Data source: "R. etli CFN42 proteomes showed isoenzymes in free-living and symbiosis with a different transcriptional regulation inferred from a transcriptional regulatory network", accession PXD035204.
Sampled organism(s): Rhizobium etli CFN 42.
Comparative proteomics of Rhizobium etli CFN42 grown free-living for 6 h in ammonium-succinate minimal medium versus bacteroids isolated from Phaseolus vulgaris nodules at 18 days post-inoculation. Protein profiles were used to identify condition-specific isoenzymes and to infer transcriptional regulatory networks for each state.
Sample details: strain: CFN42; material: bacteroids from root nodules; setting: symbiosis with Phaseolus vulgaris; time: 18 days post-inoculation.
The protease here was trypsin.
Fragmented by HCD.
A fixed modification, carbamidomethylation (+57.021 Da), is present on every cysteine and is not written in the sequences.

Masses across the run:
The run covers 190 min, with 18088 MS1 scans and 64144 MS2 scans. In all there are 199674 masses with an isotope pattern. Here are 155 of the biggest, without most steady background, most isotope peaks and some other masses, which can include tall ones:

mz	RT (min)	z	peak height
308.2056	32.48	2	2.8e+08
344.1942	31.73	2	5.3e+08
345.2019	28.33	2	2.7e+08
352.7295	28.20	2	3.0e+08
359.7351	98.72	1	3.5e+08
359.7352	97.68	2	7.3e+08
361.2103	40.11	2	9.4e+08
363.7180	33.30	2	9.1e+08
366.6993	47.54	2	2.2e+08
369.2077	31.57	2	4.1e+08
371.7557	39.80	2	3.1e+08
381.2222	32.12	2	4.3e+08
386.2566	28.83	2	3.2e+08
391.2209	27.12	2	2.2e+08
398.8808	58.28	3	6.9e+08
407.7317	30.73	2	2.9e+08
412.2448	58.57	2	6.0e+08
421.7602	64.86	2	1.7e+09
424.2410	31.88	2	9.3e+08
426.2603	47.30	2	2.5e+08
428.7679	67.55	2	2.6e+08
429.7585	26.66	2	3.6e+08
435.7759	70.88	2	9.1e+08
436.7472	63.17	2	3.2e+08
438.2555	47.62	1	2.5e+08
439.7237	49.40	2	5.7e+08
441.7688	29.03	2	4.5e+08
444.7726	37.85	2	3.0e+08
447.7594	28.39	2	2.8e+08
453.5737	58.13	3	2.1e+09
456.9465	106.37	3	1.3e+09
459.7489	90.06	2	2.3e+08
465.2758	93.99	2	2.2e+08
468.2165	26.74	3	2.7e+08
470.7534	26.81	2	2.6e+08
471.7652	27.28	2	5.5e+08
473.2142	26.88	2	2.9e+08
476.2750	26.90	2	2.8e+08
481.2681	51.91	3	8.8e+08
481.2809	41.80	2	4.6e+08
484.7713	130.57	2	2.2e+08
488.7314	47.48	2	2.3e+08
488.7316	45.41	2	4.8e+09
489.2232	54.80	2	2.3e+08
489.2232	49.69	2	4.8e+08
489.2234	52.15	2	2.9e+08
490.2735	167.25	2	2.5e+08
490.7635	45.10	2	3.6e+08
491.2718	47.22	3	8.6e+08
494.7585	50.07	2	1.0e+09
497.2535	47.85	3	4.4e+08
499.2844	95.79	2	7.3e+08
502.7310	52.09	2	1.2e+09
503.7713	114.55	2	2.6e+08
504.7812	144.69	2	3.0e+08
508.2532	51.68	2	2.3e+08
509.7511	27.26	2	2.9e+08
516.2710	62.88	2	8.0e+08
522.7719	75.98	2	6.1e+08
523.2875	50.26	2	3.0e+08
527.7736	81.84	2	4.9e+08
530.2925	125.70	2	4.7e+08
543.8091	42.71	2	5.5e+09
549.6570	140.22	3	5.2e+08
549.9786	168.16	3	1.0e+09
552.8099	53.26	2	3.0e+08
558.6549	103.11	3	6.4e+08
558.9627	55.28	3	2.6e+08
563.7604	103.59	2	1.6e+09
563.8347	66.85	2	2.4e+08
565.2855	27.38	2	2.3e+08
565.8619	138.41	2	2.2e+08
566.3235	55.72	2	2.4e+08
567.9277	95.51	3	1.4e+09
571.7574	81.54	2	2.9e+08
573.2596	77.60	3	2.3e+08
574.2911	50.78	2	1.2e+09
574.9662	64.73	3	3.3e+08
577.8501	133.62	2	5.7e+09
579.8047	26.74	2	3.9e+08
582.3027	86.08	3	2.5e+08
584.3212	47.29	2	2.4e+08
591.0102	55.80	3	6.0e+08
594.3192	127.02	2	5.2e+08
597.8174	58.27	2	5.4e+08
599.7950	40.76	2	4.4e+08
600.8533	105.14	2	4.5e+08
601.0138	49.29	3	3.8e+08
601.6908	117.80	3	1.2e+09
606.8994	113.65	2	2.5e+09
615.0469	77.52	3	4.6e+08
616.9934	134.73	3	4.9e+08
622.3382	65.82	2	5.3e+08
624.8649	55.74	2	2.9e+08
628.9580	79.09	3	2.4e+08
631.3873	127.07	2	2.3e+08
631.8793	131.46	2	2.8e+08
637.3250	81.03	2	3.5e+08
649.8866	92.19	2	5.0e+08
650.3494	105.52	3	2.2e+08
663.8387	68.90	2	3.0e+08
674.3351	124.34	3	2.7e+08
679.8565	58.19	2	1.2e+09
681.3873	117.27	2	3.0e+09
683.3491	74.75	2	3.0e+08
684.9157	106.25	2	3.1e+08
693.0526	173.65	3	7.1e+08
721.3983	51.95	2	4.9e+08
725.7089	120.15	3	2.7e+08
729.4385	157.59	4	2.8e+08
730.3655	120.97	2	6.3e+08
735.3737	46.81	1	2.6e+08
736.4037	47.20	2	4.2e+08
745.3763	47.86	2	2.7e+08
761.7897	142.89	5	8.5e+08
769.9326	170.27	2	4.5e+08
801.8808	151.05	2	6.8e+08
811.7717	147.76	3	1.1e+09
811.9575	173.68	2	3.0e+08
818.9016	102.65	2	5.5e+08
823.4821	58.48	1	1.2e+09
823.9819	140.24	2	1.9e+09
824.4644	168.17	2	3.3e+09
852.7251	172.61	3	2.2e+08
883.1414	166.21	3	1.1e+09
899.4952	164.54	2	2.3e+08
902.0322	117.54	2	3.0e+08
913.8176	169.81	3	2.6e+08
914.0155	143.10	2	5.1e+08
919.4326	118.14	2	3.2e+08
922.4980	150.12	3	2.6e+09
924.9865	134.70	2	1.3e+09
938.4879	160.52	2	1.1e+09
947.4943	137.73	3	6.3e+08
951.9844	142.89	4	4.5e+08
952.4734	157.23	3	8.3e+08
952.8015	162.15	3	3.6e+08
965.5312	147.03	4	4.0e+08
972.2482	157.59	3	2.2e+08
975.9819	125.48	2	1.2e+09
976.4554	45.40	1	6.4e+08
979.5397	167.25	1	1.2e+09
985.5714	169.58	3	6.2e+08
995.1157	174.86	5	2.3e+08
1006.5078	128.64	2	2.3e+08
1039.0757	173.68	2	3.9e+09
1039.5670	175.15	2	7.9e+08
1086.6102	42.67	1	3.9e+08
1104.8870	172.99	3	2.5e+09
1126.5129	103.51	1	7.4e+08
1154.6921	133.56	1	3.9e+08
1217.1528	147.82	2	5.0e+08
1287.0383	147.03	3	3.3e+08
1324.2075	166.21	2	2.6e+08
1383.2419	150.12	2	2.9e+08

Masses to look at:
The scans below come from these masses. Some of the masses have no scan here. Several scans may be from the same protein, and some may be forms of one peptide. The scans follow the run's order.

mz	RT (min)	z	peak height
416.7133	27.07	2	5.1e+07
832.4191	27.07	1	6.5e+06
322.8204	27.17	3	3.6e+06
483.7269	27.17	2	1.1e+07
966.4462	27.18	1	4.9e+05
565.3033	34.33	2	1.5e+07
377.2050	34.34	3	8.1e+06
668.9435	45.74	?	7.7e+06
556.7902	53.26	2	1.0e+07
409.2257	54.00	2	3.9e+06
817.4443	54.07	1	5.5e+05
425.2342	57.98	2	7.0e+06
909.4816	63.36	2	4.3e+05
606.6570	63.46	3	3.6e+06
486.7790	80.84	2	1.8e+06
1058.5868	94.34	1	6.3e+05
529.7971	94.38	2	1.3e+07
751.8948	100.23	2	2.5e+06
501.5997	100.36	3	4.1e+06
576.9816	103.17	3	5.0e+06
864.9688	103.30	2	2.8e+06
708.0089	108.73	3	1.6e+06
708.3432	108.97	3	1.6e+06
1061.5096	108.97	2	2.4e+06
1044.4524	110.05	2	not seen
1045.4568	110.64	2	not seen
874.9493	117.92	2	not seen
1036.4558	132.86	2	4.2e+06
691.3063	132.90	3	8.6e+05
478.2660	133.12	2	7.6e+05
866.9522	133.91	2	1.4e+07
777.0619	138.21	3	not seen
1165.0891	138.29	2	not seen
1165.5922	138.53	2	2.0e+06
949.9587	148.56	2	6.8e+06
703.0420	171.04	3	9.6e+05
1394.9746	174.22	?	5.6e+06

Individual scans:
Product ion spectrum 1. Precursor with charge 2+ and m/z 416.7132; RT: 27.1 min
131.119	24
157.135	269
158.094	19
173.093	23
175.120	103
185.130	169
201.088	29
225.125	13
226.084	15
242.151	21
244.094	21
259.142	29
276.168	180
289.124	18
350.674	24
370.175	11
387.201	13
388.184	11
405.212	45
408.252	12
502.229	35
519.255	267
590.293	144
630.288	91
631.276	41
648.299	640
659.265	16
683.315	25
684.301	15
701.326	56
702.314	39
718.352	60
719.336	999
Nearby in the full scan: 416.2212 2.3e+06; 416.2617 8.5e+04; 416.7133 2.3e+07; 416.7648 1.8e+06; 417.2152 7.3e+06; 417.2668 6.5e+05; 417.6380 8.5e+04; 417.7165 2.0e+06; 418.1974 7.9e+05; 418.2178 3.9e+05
Match: IAENETR (very high, 99%)
Peak assignments: 157.135 a2; 158.094 y1-NH3; 173.093 internal-AE-CO; 175.120 y1; 185.130 b2; 201.088 internal-AE; 226.084 internal-EN-H2O; 244.094 internal-EN; 259.142 y2-NH3; 276.168 y2; 387.201 y3-H2O; 388.184 y3-NH3; 405.212 y3; 502.229 y4-NH3; 519.255 y4; 630.288 y5-H2O; 631.276 y5-NH3; 648.299 y5; 701.326 y6-H2O; 702.314 y6-NH3; 719.336 y6

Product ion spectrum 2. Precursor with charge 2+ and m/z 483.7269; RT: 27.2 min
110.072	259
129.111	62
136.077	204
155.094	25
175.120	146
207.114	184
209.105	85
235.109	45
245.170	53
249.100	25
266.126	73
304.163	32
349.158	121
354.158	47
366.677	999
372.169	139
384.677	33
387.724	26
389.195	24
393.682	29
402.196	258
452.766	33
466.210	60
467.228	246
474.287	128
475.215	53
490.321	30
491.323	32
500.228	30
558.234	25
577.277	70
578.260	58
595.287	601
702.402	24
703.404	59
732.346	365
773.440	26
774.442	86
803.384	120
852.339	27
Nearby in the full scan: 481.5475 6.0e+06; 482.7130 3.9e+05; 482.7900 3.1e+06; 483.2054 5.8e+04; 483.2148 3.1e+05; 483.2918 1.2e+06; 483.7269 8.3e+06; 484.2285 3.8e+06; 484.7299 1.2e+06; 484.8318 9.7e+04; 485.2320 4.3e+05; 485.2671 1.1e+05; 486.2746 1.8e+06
Match: YAHQYER (very high, 99%)
Peak assignments: 110.072 imm H; 136.077 imm Y; 175.120 y1; 207.114 a2; 209.105 internal-AH; 235.109 b2; 266.126 internal-HQ; 304.163 y2; 354.158 b3-H2O; 366.677 y5²⁺; 372.169 b3; 393.682 y6-NH3²⁺; 402.196 y6²⁺; 467.228 y3; 475.215 p-NH3²⁺; 500.228 b4; 558.234 internal-HQYE; 577.277 y4-H2O; 578.260 y4-NH3; 595.287 y4; 732.346 y5; 803.384 y6

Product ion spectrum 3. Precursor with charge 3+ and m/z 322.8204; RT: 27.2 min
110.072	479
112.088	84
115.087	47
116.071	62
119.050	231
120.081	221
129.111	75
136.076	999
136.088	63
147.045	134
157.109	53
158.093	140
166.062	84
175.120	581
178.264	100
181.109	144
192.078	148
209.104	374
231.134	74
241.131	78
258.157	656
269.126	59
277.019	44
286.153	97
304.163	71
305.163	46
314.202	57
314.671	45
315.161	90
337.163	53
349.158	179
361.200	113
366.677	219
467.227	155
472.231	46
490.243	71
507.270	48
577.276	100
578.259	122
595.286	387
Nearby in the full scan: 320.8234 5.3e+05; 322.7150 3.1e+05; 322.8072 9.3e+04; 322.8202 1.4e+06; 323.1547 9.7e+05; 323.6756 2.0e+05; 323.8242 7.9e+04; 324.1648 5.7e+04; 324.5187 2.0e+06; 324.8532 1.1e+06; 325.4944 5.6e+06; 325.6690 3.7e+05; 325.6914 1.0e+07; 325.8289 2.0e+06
The same neutral mass as scan 2, at another charge and at about the same time. Recurring here: that scan's y1, y2, y3, y4 and y5²⁺.
Match: YAHQYER (very high, 99%)
Peak assignments: 110.072 imm H; 112.088 imm R-NH3; 136.076 imm Y; 157.109 y1-H2O; 158.093 y1-NH3; 175.120 y1; 181.109 internal-AH-CO; 209.104 internal-AH; 286.153 y2-H2O; 304.163 y2; 337.163 internal-AHQ; 366.677 y5²⁺; 467.227 y3; 577.276 y4-H2O; 578.259 y4-NH3; 595.286 y4

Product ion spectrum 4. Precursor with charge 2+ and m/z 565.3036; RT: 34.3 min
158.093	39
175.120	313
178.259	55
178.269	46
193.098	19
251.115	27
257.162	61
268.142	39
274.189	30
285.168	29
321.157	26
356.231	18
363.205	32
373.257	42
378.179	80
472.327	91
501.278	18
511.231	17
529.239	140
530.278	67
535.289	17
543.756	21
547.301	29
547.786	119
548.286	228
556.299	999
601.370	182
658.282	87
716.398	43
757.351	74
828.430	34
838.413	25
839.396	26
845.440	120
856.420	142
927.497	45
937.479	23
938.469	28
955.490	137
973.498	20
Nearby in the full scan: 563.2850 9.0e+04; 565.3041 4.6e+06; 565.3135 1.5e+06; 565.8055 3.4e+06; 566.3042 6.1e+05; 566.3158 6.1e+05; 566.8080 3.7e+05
Match: QREDEVVVR (very high, 99%)
Peak assignments: 158.093 y1-NH3; 175.120 y1; 257.162 y2-NH3; 268.142 b2-NH3; 274.189 y2; 285.168 b2; 356.231 y3-NH3; 373.257 y3; 472.327 y4; 501.278 y8²⁺; 511.231 b4-H2O; 529.239 b4; 556.299 p-H2O²⁺; 601.370 y5; 658.282 b5; 716.398 y6; 757.351 b6; 828.430 a7; 838.413 b7-H2O; 839.396 b7-NH3; 845.440 y7; 856.420 b7; 927.497 a8; 937.479 b8-H2O; 938.469 b8-NH3; 955.490 b8

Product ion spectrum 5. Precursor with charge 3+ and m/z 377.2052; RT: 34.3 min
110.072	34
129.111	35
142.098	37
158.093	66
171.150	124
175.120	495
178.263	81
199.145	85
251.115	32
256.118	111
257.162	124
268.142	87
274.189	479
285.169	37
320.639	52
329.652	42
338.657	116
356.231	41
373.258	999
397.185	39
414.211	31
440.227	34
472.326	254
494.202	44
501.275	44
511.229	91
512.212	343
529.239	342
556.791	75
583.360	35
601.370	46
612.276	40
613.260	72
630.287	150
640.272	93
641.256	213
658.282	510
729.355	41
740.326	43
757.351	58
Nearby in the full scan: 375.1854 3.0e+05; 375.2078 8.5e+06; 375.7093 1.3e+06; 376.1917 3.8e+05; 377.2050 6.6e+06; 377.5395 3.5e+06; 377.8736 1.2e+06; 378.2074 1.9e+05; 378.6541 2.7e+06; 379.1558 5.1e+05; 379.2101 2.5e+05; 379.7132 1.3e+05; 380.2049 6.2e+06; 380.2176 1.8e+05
The same neutral mass as scan 4, at another charge and at about the same time. Recurring here: that scan's b5, b6, y1, y2, y3, y4, y5 and y8²⁺.
Match: QREDEVVVR (very high, 99%)
Peak assignments: 158.093 y1-NH3; 171.150 internal-VV-CO; 175.120 y1; 199.145 internal-VV; 256.118 b4-H2O²⁺; 257.162 y2-NH3; 268.142 b2-NH3; 274.189 y2; 285.169 b2; 320.639 b5-H2O²⁺; 356.231 y3-NH3; 373.258 y3; 397.185 b3-NH3; 414.211 b3; 472.326 y4; 501.275 y8²⁺; 511.229 b4-H2O; 512.212 b4-NH3; 529.239 b4; 583.360 y5-H2O; 601.370 y5; 630.287 a5; 640.272 b5-H2O; 641.256 b5-NH3; 658.282 b5; 729.355 a6; 740.326 b6-NH3; 757.351 b6

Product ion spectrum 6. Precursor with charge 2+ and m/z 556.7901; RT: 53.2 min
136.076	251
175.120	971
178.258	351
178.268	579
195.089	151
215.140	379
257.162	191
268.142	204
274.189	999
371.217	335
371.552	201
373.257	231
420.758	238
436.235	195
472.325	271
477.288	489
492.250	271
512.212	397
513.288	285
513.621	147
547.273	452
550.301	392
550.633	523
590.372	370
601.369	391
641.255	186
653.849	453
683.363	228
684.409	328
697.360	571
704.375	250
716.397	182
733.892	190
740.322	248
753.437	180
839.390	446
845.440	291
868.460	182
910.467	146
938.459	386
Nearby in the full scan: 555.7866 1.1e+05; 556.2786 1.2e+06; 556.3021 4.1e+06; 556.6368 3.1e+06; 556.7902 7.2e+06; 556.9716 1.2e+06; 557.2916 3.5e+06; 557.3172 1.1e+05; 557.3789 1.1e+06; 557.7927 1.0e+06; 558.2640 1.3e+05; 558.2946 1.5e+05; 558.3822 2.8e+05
Against scan 4, this peptide measures about 17.03 Da lighter. Recurring here: that scan's y1, y2, y3, y4, y5, y6 and y7. Shifted by that mass: that scan's b2 to 268.142, b4 to 512.212, b5 to 641.255, b6 to 740.322, b7 to 839.390.
Match: (-17.03)-QREDEVVVR (very high, 99%)
Peak assignments: 175.120 y1; 257.162 y2-NH3; 268.142 b2; 274.189 y2; 373.257 y3; 472.325 y4; 512.212 b4; 601.369 y5; 641.255 b5; 716.397 y6; 740.322 b6; 839.390 b7; 845.440 y7; 910.467 a8; 938.459 b8

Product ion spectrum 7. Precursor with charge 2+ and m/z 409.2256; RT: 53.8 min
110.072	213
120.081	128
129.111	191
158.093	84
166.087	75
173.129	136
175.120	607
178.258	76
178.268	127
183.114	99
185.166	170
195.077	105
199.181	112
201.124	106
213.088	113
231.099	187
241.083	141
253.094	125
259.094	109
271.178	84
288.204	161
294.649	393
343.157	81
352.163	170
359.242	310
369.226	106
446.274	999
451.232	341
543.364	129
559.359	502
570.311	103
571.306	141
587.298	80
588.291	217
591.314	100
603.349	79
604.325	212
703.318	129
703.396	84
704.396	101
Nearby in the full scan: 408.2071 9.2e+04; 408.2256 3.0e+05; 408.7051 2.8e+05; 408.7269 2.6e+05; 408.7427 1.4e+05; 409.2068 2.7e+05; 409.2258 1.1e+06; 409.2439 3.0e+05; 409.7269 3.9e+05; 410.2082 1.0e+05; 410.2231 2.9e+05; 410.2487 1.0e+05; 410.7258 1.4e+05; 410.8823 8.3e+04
Match: EELSALR (high, 95%)
Peak assignments: 158.093 y1-NH3; 173.129 internal-LS-CO; 175.120 y1; 183.114 internal-LS-H2O; 201.124 internal-LS; 231.099 a2; 241.083 b2-H2O; 259.094 b2; 271.178 y2-NH3; 288.204 y2; 359.242 y3; 446.274 y4; 559.359 y5

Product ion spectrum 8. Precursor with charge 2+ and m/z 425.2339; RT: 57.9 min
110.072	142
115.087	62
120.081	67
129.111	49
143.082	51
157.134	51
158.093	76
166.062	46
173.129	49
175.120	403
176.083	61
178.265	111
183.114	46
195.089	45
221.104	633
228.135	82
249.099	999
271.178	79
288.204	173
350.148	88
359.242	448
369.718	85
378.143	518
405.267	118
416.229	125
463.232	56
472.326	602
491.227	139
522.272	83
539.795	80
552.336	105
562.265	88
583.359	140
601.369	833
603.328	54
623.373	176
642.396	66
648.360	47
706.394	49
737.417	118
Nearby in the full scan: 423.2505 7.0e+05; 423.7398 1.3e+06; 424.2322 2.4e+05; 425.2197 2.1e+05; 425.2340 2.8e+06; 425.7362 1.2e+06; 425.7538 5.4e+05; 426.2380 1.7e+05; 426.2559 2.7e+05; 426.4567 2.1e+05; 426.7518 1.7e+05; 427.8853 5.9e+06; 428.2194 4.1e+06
Match: (-17.03)-QHELALR (very high, 99%)
Peak assignments: 110.072 imm H; 158.093 y1-NH3; 175.120 y1; 221.104 a2; 249.099 b2; 271.178 y2-NH3; 288.204 y2; 350.148 a3; 359.242 y3; 369.718 y6²⁺; 378.143 b3; 416.229 p-H2O²⁺; 463.232 a4; 472.326 y4; 491.227 b4; 562.265 b5; 583.359 y5-H2O; 601.369 y5

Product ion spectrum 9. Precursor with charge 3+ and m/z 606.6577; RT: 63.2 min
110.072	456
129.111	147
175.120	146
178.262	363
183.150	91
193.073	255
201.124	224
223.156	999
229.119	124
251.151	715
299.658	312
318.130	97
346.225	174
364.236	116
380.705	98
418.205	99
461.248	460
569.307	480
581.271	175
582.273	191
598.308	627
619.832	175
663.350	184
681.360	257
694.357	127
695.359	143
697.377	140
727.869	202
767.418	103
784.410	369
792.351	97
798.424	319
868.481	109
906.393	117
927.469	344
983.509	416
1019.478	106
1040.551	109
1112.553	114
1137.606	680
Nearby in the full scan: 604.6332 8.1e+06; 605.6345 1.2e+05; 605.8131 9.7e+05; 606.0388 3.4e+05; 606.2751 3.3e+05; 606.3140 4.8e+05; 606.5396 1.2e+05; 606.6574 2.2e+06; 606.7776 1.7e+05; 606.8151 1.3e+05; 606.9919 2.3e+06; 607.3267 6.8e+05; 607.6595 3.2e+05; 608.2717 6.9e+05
Match: HIISETPIETVHGGATR (very high, 99%)
Peak assignments: 110.072 imm H; 175.120 y1; 201.124 internal-IS; 223.156 a2; 251.151 b2; 299.658 y6²⁺; 318.130 internal-SET; 346.225 b3-H2O; 364.236 b3; 380.705 b7-H2O²⁺; 461.248 y5; 569.307 y11²⁺; 598.308 y6; 619.832 y12²⁺; 663.350 b6-H2O; 681.360 b6; 697.377 y7; 727.869 y14²⁺; 784.410 y15²⁺; 798.424 y8; 927.469 y9; 1040.551 y10; 1137.606 y11

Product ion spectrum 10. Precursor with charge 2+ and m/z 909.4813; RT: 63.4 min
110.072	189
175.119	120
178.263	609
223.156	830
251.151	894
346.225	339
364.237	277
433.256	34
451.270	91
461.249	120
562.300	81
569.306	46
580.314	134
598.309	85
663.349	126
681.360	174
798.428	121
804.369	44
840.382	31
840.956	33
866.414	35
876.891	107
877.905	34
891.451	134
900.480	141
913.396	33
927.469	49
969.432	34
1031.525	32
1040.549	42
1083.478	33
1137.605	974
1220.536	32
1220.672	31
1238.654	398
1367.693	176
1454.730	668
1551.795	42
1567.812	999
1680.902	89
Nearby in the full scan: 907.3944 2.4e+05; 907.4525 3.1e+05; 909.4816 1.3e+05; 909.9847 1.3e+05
Same neutral mass as scan 9, at another charge and at about the same time. Recurring here: scan 9's y1, y5, y6, y8, y9, y10, y11 and y11²⁺.
Match: HIISETPIETVHGGATR (very high, 99%)
Peak assignments: 110.072 imm H; 175.119 y1; 223.156 a2; 251.151 b2; 346.225 b3-H2O; 364.237 b3; 433.256 b4-H2O; 451.270 b4; 461.249 y5; 562.300 b5-H2O; 569.306 y11²⁺; 580.314 b5; 598.309 y6; 663.349 b6-H2O; 681.360 b6; 798.428 y8; 840.956 y16²⁺; 900.480 p-H2O²⁺; 927.469 y9; 1040.549 y10; 1137.605 y11; 1238.654 y12; 1367.693 y13; 1454.730 y14; 1567.812 y15; 1680.902 y16

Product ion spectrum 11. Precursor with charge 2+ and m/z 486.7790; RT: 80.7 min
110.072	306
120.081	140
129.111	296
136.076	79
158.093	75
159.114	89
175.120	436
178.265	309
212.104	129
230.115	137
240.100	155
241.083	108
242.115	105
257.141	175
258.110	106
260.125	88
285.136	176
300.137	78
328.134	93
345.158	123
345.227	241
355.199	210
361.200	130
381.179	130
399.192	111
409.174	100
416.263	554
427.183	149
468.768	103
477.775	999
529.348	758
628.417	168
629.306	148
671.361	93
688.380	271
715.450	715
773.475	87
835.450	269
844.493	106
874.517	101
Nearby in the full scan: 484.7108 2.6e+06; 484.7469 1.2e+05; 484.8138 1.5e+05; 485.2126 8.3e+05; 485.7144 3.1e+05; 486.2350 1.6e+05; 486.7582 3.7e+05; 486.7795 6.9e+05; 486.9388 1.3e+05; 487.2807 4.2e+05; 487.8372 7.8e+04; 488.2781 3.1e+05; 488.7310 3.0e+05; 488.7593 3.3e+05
Match: QESVLAGLR (very high, 99%)
Peak assignments: 158.093 y1-NH3; 175.120 y1; 230.115 a2; 240.100 b2-H2O; 241.083 b2-NH3; 258.110 b2; 345.227 y3; 416.263 y4; 427.183 b4-NH3; 477.775 p-H2O²⁺; 529.348 y5; 628.417 y6; 715.450 y7; 844.493 y8

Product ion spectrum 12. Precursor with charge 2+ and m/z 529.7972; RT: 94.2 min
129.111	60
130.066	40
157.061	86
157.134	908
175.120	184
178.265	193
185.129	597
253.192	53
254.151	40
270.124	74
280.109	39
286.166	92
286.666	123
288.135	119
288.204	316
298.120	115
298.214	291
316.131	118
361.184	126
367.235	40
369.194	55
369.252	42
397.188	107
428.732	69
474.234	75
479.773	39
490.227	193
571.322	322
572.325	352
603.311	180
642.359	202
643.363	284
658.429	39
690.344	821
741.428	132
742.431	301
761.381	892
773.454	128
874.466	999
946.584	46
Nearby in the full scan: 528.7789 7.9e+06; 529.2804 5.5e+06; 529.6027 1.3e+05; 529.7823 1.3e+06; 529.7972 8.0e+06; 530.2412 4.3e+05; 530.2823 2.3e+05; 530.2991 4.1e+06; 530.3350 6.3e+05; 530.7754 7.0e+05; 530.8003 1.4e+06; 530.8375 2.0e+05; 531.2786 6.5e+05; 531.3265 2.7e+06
Match: AILASLEADR (very high, 99%)
Peak assignments: 157.134 a2; 175.120 y1; 185.129 b2; 298.214 b3; 361.184 y3; 369.252 b4; 428.732 y8-H2O²⁺; 490.227 y4; 603.311 y5; 690.344 y6; 761.381 y7; 874.466 y8

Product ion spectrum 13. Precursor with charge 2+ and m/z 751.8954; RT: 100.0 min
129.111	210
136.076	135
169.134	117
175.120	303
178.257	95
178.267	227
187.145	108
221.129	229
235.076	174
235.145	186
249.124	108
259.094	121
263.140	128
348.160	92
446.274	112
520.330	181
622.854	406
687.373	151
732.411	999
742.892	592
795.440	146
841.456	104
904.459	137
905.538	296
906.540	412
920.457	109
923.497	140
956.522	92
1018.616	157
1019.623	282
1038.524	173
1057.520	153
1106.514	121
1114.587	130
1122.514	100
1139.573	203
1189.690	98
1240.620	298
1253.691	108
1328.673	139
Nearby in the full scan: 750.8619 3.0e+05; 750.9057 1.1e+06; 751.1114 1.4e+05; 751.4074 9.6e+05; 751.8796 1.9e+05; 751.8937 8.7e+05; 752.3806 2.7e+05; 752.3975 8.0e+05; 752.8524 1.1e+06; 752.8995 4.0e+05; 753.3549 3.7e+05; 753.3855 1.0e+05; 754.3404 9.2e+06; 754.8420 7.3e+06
Match: EELSALREELSAR (high, 90%)
Peak assignments: 175.120 y1; 259.094 b2; 446.274 y4; 622.854 y11²⁺; 687.373 y12²⁺; 742.892 p-H2O²⁺; 956.522 y8-NH3; 1057.520 b9; 1114.587 y10-NH3; 1240.620 b11-NH3; 1328.673 b12

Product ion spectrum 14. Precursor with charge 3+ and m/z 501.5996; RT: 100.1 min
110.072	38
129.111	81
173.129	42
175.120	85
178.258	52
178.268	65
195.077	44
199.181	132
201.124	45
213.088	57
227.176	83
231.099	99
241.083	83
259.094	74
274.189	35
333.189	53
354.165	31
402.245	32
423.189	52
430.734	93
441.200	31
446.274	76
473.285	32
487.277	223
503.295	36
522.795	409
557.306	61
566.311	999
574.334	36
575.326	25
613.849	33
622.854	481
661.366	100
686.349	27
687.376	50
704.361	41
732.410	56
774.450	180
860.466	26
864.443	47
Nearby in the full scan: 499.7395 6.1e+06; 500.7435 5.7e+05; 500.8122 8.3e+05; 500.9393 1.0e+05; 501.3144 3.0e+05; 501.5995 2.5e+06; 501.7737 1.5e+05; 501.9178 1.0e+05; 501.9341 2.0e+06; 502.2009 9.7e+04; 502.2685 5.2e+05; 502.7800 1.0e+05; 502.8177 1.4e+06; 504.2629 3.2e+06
Same neutral mass as scan 13, in a different charge state and at about the same time. Recurring here: that scan's b2, y1, y4, y11²⁺ and y12²⁺.
Match: EELSALREELSAR (very high, 99%)
Peak assignments: 173.129 internal-LS-CO; 175.120 y1; 201.124 internal-LS; 231.099 a2; 241.083 b2-H2O; 259.094 b2; 333.189 y3; 354.165 b3-H2O; 430.734 y7²⁺; 441.200 b4-H2O; 446.274 y4; 487.277 y8²⁺; 522.795 y9²⁺; 557.306 y5-H2O; 566.311 y10²⁺; 613.849 y11-H2O²⁺; 622.854 y11²⁺; 686.349 y6-H2O; 687.376 y12²⁺; 704.361 y6; 860.466 y7

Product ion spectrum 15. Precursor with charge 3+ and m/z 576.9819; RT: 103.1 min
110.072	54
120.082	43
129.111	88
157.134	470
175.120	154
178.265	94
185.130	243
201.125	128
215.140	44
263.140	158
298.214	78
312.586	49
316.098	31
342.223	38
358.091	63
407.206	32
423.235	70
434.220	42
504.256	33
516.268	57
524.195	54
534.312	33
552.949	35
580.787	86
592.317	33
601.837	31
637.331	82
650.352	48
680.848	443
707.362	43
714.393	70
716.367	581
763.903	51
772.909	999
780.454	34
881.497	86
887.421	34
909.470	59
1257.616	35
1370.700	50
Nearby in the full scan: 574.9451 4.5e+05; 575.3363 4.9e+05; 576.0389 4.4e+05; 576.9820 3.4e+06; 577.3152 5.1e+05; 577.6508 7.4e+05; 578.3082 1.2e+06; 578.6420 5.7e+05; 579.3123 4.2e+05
Relative to scan 12, the neutral mass is about 670.34 Da heavier. The peaks in common include scan 12's b2, b3 and y1.
Match: AILASLEADRNTALDR (very high, 99%)
Peak assignments: 157.134 a2; 175.120 y1; 185.130 b2; 201.125 internal-SL; 298.214 b3; 423.235 y7²⁺; 516.268 y9²⁺; 580.787 y10²⁺; 637.331 y11²⁺; 680.848 y12²⁺; 707.362 y13-H2O²⁺; 716.367 y13²⁺; 763.903 y14-H2O²⁺; 772.909 y14²⁺

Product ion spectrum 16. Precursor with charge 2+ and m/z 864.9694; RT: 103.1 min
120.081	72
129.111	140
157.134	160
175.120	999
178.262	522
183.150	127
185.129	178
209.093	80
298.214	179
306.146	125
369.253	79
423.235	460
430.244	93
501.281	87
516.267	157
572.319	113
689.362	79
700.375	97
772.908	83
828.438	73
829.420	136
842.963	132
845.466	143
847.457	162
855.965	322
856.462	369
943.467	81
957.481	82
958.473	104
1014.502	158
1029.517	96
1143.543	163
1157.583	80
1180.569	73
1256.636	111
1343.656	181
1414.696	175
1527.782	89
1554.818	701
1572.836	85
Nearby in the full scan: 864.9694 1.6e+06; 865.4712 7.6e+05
The same neutral mass as scan 15, in a different charge state and at about the same time. Recurring here: that scan's b2, b3, y1, y9²⁺ and y14²⁺.
Match: AILASLEADRNTALDR (high, 90%)
Peak assignments: 157.134 a2; 175.120 y1; 185.129 b2; 298.214 b3; 369.253 b4; 516.267 y9²⁺; 689.362 y6; 772.908 y14²⁺; 828.438 y7-NH3; 845.466 y7; 855.965 p-H2O²⁺; 856.462 p-NH3²⁺; 943.467 y8-NH3; 1014.502 y9-NH3; 1143.543 y10-NH3; 1256.636 y11-NH3; 1343.656 y12-NH3; 1414.696 y13-NH3; 1527.782 y14-NH3; 1554.818 b15

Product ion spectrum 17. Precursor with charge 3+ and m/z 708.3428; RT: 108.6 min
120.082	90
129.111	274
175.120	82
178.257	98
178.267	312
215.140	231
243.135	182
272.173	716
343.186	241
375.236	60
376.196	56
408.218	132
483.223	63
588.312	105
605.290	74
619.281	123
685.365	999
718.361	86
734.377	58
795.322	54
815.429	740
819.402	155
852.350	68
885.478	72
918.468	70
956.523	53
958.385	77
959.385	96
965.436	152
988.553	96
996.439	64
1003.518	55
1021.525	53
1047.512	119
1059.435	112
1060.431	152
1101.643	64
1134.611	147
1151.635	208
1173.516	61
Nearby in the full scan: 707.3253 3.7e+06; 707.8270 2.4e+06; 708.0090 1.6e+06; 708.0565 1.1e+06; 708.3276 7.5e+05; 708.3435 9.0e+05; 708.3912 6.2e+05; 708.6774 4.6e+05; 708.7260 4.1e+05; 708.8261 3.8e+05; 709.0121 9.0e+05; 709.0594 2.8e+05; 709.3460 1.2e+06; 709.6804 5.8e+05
Match: GNSASVETDSFAASLPPSTQR selected as M+1 (high, 90%)
Peak assignments: 120.082 imm F; 175.120 y1; 343.186 y6²⁺; 588.312 y5; 685.365 y6; 885.478 y8; 956.523 y9

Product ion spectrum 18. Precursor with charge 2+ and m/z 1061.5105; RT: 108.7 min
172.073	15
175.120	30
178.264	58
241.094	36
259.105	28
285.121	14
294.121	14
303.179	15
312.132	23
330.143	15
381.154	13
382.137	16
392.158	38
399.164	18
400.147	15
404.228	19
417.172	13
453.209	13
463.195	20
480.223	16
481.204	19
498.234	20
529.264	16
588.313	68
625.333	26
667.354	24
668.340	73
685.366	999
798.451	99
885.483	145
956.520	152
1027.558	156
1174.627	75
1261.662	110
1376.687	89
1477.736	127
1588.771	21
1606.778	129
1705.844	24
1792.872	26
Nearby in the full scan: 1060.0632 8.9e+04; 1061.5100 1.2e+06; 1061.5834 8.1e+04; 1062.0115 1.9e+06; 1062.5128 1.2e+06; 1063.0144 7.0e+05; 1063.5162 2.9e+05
Match: GNSASVETDSFAASLPPSTQR (very high, 99%)
Peak assignments: 172.073 b2; 175.120 y1; 241.094 b3-H2O; 259.105 b3; 303.179 y2; 312.132 b4-H2O; 330.143 b4; 399.164 b5-H2O; 400.147 b5-NH3; 404.228 y3; 417.172 b5; 498.234 b6-H2O; 588.313 y5; 667.354 y6-H2O; 668.340 y6-NH3; 685.366 y6; 798.451 y7; 885.483 y8; 956.520 y9; 1027.558 y10; 1174.627 y11; 1261.662 y12; 1376.687 y13; 1477.736 y14; 1588.771 y15-H2O; 1606.778 y15; 1705.844 y16; 1792.872 y17

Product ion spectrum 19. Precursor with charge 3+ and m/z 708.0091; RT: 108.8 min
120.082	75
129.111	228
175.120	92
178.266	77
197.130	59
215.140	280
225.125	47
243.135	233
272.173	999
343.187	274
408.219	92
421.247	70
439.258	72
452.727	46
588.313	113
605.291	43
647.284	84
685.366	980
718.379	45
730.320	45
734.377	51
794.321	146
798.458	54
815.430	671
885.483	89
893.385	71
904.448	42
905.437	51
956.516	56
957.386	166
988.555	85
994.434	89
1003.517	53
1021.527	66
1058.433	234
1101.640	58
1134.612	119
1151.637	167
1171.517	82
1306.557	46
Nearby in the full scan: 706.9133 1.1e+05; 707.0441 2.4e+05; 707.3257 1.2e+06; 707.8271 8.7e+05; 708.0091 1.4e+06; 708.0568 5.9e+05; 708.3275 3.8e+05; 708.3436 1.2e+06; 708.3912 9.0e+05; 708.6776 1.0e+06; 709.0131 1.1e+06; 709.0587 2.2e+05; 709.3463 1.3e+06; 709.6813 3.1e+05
The same neutral mass as scan 18, at another charge and at about the same time. Recurring here: scan 18's y1, y5, y6, y7, y8 and y9.
Match: GNSASVETDSFAASLPPSTQR (high, 90%)
Peak assignments: 120.082 imm F; 175.120 y1; 343.187 y6²⁺; 588.313 y5; 685.366 y6; 798.458 y7; 885.483 y8; 956.516 y9; 1306.557 b14-H2O
Apparently also in the isolation window: ELLTYMM(+15.99)EDPR/2 at m/z 707.33, with 243.135 b2; 272.173 y2; 794.321 y6; 957.386 y7; 1058.433 y8; 1171.517 y9

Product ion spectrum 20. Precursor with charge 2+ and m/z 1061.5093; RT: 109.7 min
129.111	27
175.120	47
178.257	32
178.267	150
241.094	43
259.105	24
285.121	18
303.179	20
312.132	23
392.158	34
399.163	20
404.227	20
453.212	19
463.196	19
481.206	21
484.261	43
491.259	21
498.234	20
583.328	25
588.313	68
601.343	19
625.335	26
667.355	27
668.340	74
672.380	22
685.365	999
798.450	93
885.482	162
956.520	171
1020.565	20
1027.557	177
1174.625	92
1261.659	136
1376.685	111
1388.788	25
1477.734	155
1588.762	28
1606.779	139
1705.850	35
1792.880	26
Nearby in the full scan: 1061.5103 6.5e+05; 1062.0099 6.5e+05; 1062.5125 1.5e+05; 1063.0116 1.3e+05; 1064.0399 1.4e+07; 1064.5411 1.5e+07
The same neutral mass as scan 19, at another charge. Recurring here: scan 19's y1, y5, y6, y7, y8 and y9.
Match: GNSASVETDSFAASLPPSTQR (very high, 99%)
Peak assignments: 175.120 y1; 241.094 b3-H2O; 259.105 b3; 303.179 y2; 312.132 b4-H2O; 399.163 b5-H2O; 404.227 y3; 491.259 y4; 498.234 b6-H2O; 588.313 y5; 667.355 y6-H2O; 668.340 y6-NH3; 685.365 y6; 798.450 y7; 885.482 y8; 956.520 y9; 1027.557 y10; 1174.625 y11; 1261.659 y12; 1376.685 y13; 1477.734 y14; 1588.762 y15-H2O; 1606.779 y15; 1705.850 y16; 1792.880 y17

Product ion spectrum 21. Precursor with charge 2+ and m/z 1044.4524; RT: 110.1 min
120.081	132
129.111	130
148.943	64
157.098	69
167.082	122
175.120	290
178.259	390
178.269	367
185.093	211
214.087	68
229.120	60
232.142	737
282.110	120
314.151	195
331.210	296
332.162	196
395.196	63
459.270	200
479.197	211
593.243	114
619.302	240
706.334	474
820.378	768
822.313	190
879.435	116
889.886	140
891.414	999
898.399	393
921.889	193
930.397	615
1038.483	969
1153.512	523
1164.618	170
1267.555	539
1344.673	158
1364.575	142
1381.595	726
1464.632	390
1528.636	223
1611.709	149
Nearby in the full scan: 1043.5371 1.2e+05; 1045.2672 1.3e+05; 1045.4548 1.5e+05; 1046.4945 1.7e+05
Match: LDPSFM(+15.99)NNDFANSCQVGR (very high, 99%)
Peak assignments: 120.081 imm F; 157.098 internal-VG; 167.082 internal-PS-H2O; 175.120 y1; 185.093 internal-PS; 229.120 b2; 232.142 y2; 314.151 internal-PSF-H2O; 331.210 y3; 332.162 internal-PSF; 395.196 b4-H2O; 459.270 y4; 479.197 internal-PSFM(+15.99); 593.243 internal-PSFM(+15.99)N; 619.302 y5; 706.334 y6; 820.378 y7; 891.414 y8; 898.399 y16-CH4SO²⁺; 921.889 y16-NH3²⁺; 930.397 y16²⁺; 1038.483 y9; 1153.512 y10; 1267.555 y11; 1364.575 b12-H2O; 1381.595 y12; 1464.632 y13-CH4SO; 1528.636 y13; 1611.709 y14-CH4SO

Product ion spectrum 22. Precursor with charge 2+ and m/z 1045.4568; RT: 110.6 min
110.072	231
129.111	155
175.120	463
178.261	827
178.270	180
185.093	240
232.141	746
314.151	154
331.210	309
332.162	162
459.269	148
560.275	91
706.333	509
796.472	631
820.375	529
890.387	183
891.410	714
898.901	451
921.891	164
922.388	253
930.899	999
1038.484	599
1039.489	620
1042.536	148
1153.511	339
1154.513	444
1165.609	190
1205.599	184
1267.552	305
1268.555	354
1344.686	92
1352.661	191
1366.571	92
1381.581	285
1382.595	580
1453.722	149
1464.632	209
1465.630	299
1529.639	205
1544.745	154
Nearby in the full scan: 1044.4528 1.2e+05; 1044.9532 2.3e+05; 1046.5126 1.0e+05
Match: LDPSFM(+15.99)NNDFANSCQVGR selected as M+2 (high, 95%)
Peak assignments: 175.120 y1; 185.093 internal-PS; 232.141 y2; 314.151 internal-PSF-H2O; 331.210 y3; 332.162 internal-PSF; 459.269 y4; 560.275 b5; 706.333 y6; 820.375 y7; 891.410 y8; 921.891 y16-NH3²⁺; 922.388 y16-NH3²⁺ 13C; 1038.484 y9; 1039.489 y9 13C; 1153.511 y10; 1154.513 y10 13C; 1267.552 y11; 1268.555 y11 13C; 1464.632 y13-CH4SO; 1465.630 y13-CH4SO 13C

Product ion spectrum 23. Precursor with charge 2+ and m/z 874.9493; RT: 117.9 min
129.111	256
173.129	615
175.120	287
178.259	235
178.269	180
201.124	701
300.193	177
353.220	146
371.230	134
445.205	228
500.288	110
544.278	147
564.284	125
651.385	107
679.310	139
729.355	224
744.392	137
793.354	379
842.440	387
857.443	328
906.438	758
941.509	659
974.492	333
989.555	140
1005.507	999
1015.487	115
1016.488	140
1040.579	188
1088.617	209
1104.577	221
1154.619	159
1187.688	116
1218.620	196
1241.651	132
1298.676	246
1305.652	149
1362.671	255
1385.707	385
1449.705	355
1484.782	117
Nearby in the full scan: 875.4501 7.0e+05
Match: SIVSGSNVVLNDELM(+15.99)R (very high, 99%)
Peak assignments: 173.129 a2; 175.120 y1; 201.124 b2; 300.193 b3; 500.288 y4-CH4SO; 544.278 y9-NH3²⁺; 564.284 y4; 679.310 y5; 729.355 y6-CH4SO; 744.392 b8; 793.354 y6; 842.440 y7-CH4SO; 906.438 y7; 941.509 y8-CH4SO; 1005.507 y8; 1040.579 y9-CH4SO; 1104.577 y9; 1154.619 y10-CH4SO; 1218.620 y10; 1241.651 y11-CH4SO; 1298.676 y12-CH4SO; 1305.652 y11; 1362.671 y12; 1385.707 y13-CH4SO; 1449.705 y13; 1484.782 y14-CH4SO

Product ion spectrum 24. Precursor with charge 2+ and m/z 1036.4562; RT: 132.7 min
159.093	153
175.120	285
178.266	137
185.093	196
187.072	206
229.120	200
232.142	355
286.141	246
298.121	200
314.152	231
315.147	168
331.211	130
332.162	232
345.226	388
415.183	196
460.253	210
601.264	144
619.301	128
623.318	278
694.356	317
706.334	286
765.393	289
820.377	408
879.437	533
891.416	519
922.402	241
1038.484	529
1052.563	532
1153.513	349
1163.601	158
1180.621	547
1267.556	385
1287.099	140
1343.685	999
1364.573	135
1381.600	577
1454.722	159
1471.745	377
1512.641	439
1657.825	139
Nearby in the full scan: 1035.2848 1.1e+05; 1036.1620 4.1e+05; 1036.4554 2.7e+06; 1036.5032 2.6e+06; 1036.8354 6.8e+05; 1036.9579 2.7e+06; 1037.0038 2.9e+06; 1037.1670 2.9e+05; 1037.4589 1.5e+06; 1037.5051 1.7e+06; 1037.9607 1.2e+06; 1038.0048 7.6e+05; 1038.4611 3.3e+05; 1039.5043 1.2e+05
Relative to scan 21, the neutral mass is about 15.99 Da lighter. Shared peaks include that scan's y5, y6, y7, y8, y9, y10, y11 and y12. Moved by the same mass, divided by the ion's charge: scan 21's y13 to 1512.641, y16²⁺ to 922.402.
Match: LDPSFMNNDFANSCQVGR (very high, 99%)
Peak assignments: 175.120 y1; 185.093 internal-PS; 229.120 b2; 232.142 y2; 314.152 internal-PSF-H2O; 331.211 y3; 332.162 internal-PSF; 619.301 y5; 706.334 y6; 820.377 y7; 891.416 y8; 922.402 y16²⁺; 1038.484 y9; 1153.513 y10; 1267.556 y11; 1364.573 y12-NH3; 1381.600 y12; 1512.641 y13

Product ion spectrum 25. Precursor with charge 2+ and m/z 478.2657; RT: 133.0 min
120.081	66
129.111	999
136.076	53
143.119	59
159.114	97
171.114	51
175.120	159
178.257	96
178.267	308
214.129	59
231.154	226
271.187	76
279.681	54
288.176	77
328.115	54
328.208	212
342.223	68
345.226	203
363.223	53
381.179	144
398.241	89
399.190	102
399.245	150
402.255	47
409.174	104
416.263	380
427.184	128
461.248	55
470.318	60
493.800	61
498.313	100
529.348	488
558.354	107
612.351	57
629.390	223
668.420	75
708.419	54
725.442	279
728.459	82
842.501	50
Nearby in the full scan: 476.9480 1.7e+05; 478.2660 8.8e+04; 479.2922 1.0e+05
Relative to scan 11, this peptide measures about 17.03 Da lighter. The peaks in common include that scan's y1, y3, y4 and y5.
Match: (-17.03)-QESVLAGLR (very high, 99%)
Peak assignments: 175.120 y1; 328.115 b3; 345.226 y3; 399.190 a4; 409.174 b4-H2O; 416.263 y4; 427.184 b4; 529.348 y5

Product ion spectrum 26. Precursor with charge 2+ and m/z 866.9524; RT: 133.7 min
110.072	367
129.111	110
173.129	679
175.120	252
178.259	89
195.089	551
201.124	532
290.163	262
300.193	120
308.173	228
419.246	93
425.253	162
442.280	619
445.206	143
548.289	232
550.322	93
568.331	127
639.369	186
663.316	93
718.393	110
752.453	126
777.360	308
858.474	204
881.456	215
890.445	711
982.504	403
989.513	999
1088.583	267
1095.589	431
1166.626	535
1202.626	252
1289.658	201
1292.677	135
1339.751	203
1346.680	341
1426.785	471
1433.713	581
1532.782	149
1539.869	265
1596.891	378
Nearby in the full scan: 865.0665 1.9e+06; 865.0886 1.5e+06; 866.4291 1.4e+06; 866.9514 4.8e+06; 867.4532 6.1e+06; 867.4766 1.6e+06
Against scan 23, the neutral mass is about 15.99 Da lighter. The peaks in common include scan 23's b2, b3 and y1. Shifted by that mass: scan 23's y4 to 548.289, y5 to 663.316, y6 to 777.360, y7 to 890.445, y8 to 989.513.
Match: SIVSGSNVVLNDELMR (very high, 99%)
Peak assignments: 173.129 a2; 175.120 y1; 201.124 b2; 300.193 b3; 419.246 y3; 548.289 y4; 663.316 y5; 777.360 y6; 890.445 y7; 989.513 y8; 1088.583 y9; 1202.626 y10; 1289.658 y11; 1346.680 y12; 1433.713 y13; 1532.782 y14

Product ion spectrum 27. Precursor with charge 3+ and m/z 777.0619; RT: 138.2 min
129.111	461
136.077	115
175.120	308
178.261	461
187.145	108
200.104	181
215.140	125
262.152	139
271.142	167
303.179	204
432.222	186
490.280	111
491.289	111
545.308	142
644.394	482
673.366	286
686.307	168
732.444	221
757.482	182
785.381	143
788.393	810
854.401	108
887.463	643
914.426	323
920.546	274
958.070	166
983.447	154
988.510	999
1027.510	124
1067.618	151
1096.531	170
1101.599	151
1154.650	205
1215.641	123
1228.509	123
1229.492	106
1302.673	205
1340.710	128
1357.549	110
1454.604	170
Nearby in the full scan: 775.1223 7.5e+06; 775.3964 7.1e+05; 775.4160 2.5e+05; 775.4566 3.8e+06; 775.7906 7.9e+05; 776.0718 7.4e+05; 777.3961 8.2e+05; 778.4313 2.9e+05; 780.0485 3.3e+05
Match: AAGAATGGEVEISNLTVDQLEQR (very high, 99%)
Peak assignments: 175.120 y1; 187.145 internal-LT-CO; 200.104 b3; 215.140 internal-LT; 271.142 b4; 303.179 y2; 432.222 y3; 545.308 y4; 673.366 y5; 686.307 b9; 785.381 b10; 788.393 y6; 887.463 y7; 914.426 b11; 988.510 y8; 1027.510 b12; 1096.531 b13-H2O; 1101.599 y9; 1215.641 y10; 1302.673 y11

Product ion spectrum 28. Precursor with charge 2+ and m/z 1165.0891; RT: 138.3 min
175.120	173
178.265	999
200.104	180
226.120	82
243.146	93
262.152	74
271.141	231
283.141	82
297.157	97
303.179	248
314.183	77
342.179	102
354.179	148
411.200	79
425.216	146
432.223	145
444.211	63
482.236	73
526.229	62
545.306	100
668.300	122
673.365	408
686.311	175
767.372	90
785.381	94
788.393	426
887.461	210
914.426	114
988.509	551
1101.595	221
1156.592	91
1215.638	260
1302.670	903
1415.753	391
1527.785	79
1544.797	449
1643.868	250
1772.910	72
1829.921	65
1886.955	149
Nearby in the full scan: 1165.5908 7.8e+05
The same neutral mass as scan 27, at another charge and at about the same time. Shared peaks include that scan's y4, y5, y6, y7, y8, y9, y10 and y11.
Match: AAGAATGGEVEISNLTVDQLEQR (very high, 99%)
Peak assignments: 175.120 y1; 200.104 b3; 243.146 a4; 271.141 b4; 303.179 y2; 314.183 a5; 342.179 b5; 425.216 b6-H2O; 432.223 y3; 444.211 internal-EISN; 482.236 b7-H2O; 545.306 y4; 668.300 b9-H2O; 673.365 y5; 686.311 b9; 767.372 b10-H2O; 785.381 b10; 788.393 y6; 887.461 y7; 914.426 b11; 988.509 y8; 1101.595 y9; 1215.638 y10; 1302.670 y11; 1415.753 y12; 1527.785 y13-NH3; 1544.797 y13; 1643.868 y14; 1772.910 y15; 1829.921 y16; 1886.955 y17

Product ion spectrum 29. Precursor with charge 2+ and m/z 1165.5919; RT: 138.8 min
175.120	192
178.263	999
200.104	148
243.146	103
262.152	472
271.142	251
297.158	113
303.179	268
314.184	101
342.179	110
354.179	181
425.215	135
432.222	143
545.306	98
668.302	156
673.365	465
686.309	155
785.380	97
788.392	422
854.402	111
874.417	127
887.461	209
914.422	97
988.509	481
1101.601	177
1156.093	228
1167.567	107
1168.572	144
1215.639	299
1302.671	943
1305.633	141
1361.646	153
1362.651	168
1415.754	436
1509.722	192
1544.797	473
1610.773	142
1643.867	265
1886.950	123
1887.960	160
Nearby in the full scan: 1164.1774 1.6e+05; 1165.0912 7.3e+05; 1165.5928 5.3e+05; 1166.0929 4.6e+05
Match: AAGAATGGEVEISNLTVDQLEQR selected as M+1 (very high, 99%)
Peak assignments: 175.120 y1; 200.104 b3; 243.146 a4; 271.142 b4; 303.179 y2; 314.184 a5; 342.179 b5; 425.215 b6-H2O; 432.222 y3; 545.306 y4; 668.302 b9-H2O; 673.365 y5; 686.309 b9; 785.380 b10; 788.392 y6; 887.461 y7; 914.422 b11; 988.509 y8; 1101.601 y9; 1156.093 p-H2O²⁺; 1215.639 y10; 1302.671 y11; 1415.754 y12; 1544.797 y13; 1643.867 y14; 1886.950 y17; 1887.960 y17 13C

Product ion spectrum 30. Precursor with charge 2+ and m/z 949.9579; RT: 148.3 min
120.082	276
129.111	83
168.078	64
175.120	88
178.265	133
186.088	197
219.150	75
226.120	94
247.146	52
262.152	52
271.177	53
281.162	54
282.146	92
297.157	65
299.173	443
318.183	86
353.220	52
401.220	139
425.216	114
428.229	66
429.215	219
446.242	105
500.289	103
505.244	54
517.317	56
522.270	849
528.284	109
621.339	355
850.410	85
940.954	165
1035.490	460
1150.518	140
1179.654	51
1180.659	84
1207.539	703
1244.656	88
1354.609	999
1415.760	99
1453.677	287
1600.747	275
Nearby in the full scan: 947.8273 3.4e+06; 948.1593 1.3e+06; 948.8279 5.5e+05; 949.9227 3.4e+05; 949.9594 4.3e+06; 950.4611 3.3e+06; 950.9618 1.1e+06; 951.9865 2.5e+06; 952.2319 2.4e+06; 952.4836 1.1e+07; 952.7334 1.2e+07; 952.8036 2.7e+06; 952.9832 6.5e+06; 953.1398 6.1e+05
Match: QGIFVFGDGQNDVPYSR (very high, 99%)
Peak assignments: 120.082 imm F; 168.078 b2-H2O; 175.120 y1; 186.088 b2; 219.150 internal-FV-CO; 247.146 internal-FV; 262.152 y2; 271.177 a3; 281.162 b3-H2O; 282.146 b3-NH3; 299.173 b3; 318.183 internal-GIF; 425.216 y3; 428.229 b4-H2O; 429.215 b4-NH3; 446.242 b4; 505.244 y4-NH3; 522.270 y4; 528.284 b5-NH3; 621.339 y5; 850.410 y7; 940.954 p-H2O²⁺; 1035.490 y9; 1150.518 y10; 1207.539 y11; 1354.609 y12; 1453.677 y13; 1600.747 y14

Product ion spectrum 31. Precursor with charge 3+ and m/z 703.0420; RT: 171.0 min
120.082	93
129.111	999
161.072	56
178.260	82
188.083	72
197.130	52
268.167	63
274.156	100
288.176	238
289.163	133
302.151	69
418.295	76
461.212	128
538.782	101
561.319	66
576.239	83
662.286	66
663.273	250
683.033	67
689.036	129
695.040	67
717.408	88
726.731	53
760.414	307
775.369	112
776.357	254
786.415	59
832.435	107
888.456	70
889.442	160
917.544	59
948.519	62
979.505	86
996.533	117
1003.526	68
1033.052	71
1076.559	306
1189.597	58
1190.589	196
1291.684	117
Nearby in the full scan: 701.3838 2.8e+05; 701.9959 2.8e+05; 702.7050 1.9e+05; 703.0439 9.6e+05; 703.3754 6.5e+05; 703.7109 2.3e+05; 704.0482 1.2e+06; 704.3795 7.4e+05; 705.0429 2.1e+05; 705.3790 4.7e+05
Match: VSSLESATALAPFDGVVWTR selected as M+1 (high, 90%)
Peak assignments: 120.082 imm F; 538.782 y9²⁺; 561.319 y4; 717.408 y6; 832.435 y7; 979.505 y8; 1076.559 y9

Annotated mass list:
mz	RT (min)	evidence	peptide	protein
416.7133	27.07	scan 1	IAENETR	Hypothetical conserved protein (Q2K101)
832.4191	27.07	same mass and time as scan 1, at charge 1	IAENETR	Hypothetical conserved protein (Q2K101)
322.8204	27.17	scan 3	YAHQYER	Probable xylitol dehydrogenase protein (Q2K0Q7)
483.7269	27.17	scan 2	YAHQYER	Probable xylitol dehydrogenase protein (Q2K0Q7)
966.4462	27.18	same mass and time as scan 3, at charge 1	YAHQYER	Probable xylitol dehydrogenase protein (Q2K0Q7)
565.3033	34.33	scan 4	QREDEVVVR	Hypothetical conserved protein (Q2K101)
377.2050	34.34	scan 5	QREDEVVVR	Hypothetical conserved protein (Q2K101)
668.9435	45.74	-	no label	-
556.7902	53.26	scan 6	(-17.03)-QREDEVVVR	Hypothetical conserved protein (Q2K101)
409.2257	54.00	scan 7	EELSALR	Hypothetical conserved protein (Q2K101)
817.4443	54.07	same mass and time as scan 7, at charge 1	EELSALR	Hypothetical conserved protein (Q2K101)
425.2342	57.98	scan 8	(-17.03)-QHELALR	Probable xylitol dehydrogenase protein (Q2K0Q7)
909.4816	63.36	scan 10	HIISETPIETVHGGATR	ispDF
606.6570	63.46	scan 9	HIISETPIETVHGGATR	ispDF
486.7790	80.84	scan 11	QESVLAGLR	ispDF
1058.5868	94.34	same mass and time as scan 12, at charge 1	AILASLEADR	Hypothetical conserved protein (Q2K101)
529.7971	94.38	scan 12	AILASLEADR	Hypothetical conserved protein (Q2K101)
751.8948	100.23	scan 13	EELSALREELSAR	Hypothetical conserved protein (Q2K101)
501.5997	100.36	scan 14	EELSALREELSAR	Hypothetical conserved protein (Q2K101)
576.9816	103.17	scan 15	AILASLEADRNTALDR	Hypothetical conserved protein (Q2K101)
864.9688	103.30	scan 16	AILASLEADRNTALDR	Hypothetical conserved protein (Q2K101)
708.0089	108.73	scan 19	GNSASVETDSFAASLPPSTQR	Hypothetical conserved protein (Q2K101)
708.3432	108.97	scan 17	GNSASVETDSFAASLPPSTQR selected as M+1	Hypothetical conserved protein (Q2K101)
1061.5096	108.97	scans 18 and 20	GNSASVETDSFAASLPPSTQR	Hypothetical conserved protein (Q2K101)
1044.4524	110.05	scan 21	LDPSFM(+15.99)NNDFANSCQVGR	Hypothetical conserved protein (Q2K101)
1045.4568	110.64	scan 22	LDPSFM(+15.99)NNDFANSCQVGR selected as M+2	Hypothetical conserved protein (Q2K101)
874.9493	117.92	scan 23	SIVSGSNVVLNDELM(+15.99)R	Hypothetical conserved protein (Q2K101)
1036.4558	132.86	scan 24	LDPSFMNNDFANSCQVGR	Hypothetical conserved protein (Q2K101)
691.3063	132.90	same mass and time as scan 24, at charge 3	LDPSFMNNDFANSCQVGR	Hypothetical conserved protein (Q2K101)
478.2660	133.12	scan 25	(-17.03)-QESVLAGLR	ispDF
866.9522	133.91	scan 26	SIVSGSNVVLNDELMR	Hypothetical conserved protein (Q2K101)
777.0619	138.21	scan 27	AAGAATGGEVEISNLTVDQLEQR	Hypothetical conserved protein (Q2K101)
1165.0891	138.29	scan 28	AAGAATGGEVEISNLTVDQLEQR	Hypothetical conserved protein (Q2K101)
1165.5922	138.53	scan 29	AAGAATGGEVEISNLTVDQLEQR selected as M+1	Hypothetical conserved protein (Q2K101)
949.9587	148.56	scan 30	QGIFVFGDGQNDVPYSR	Hypothetical conserved protein (Q2K101)
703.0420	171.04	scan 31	VSSLESATALAPFDGVVWTR selected as M+1	Hypothetical conserved protein (Q2K101)
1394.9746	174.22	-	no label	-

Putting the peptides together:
- Scans 1, 4, 5, 6, 7, 12, 13, 14, 15, 16, 17, 18, 19, 20, 21, 22, 23, 24, 26, 27, 28, 29, 30 and 31: 12 peptides of Hypothetical conserved protein (RHE_PE00362, Q2K101). These scans cover residues 81-96, 105-117, 176-198, 204-229, 237-243, 258-293, 340-360 and 368-385 of its 410 residues.
- Scans 2, 3 and 8: 2 peptides of Probable xylitol dehydrogenase protein (RHE_PE00268, Q2K0Q7). These scans cover residues 12-18 and 294-300 of its 347 residues.
- Scans 9, 10, 11 and 25: 2 peptides of Bifunctional enzyme IspD/IspF (ispDF, Q2K8V5). These scans cover residues 78-103 of its 406 residues.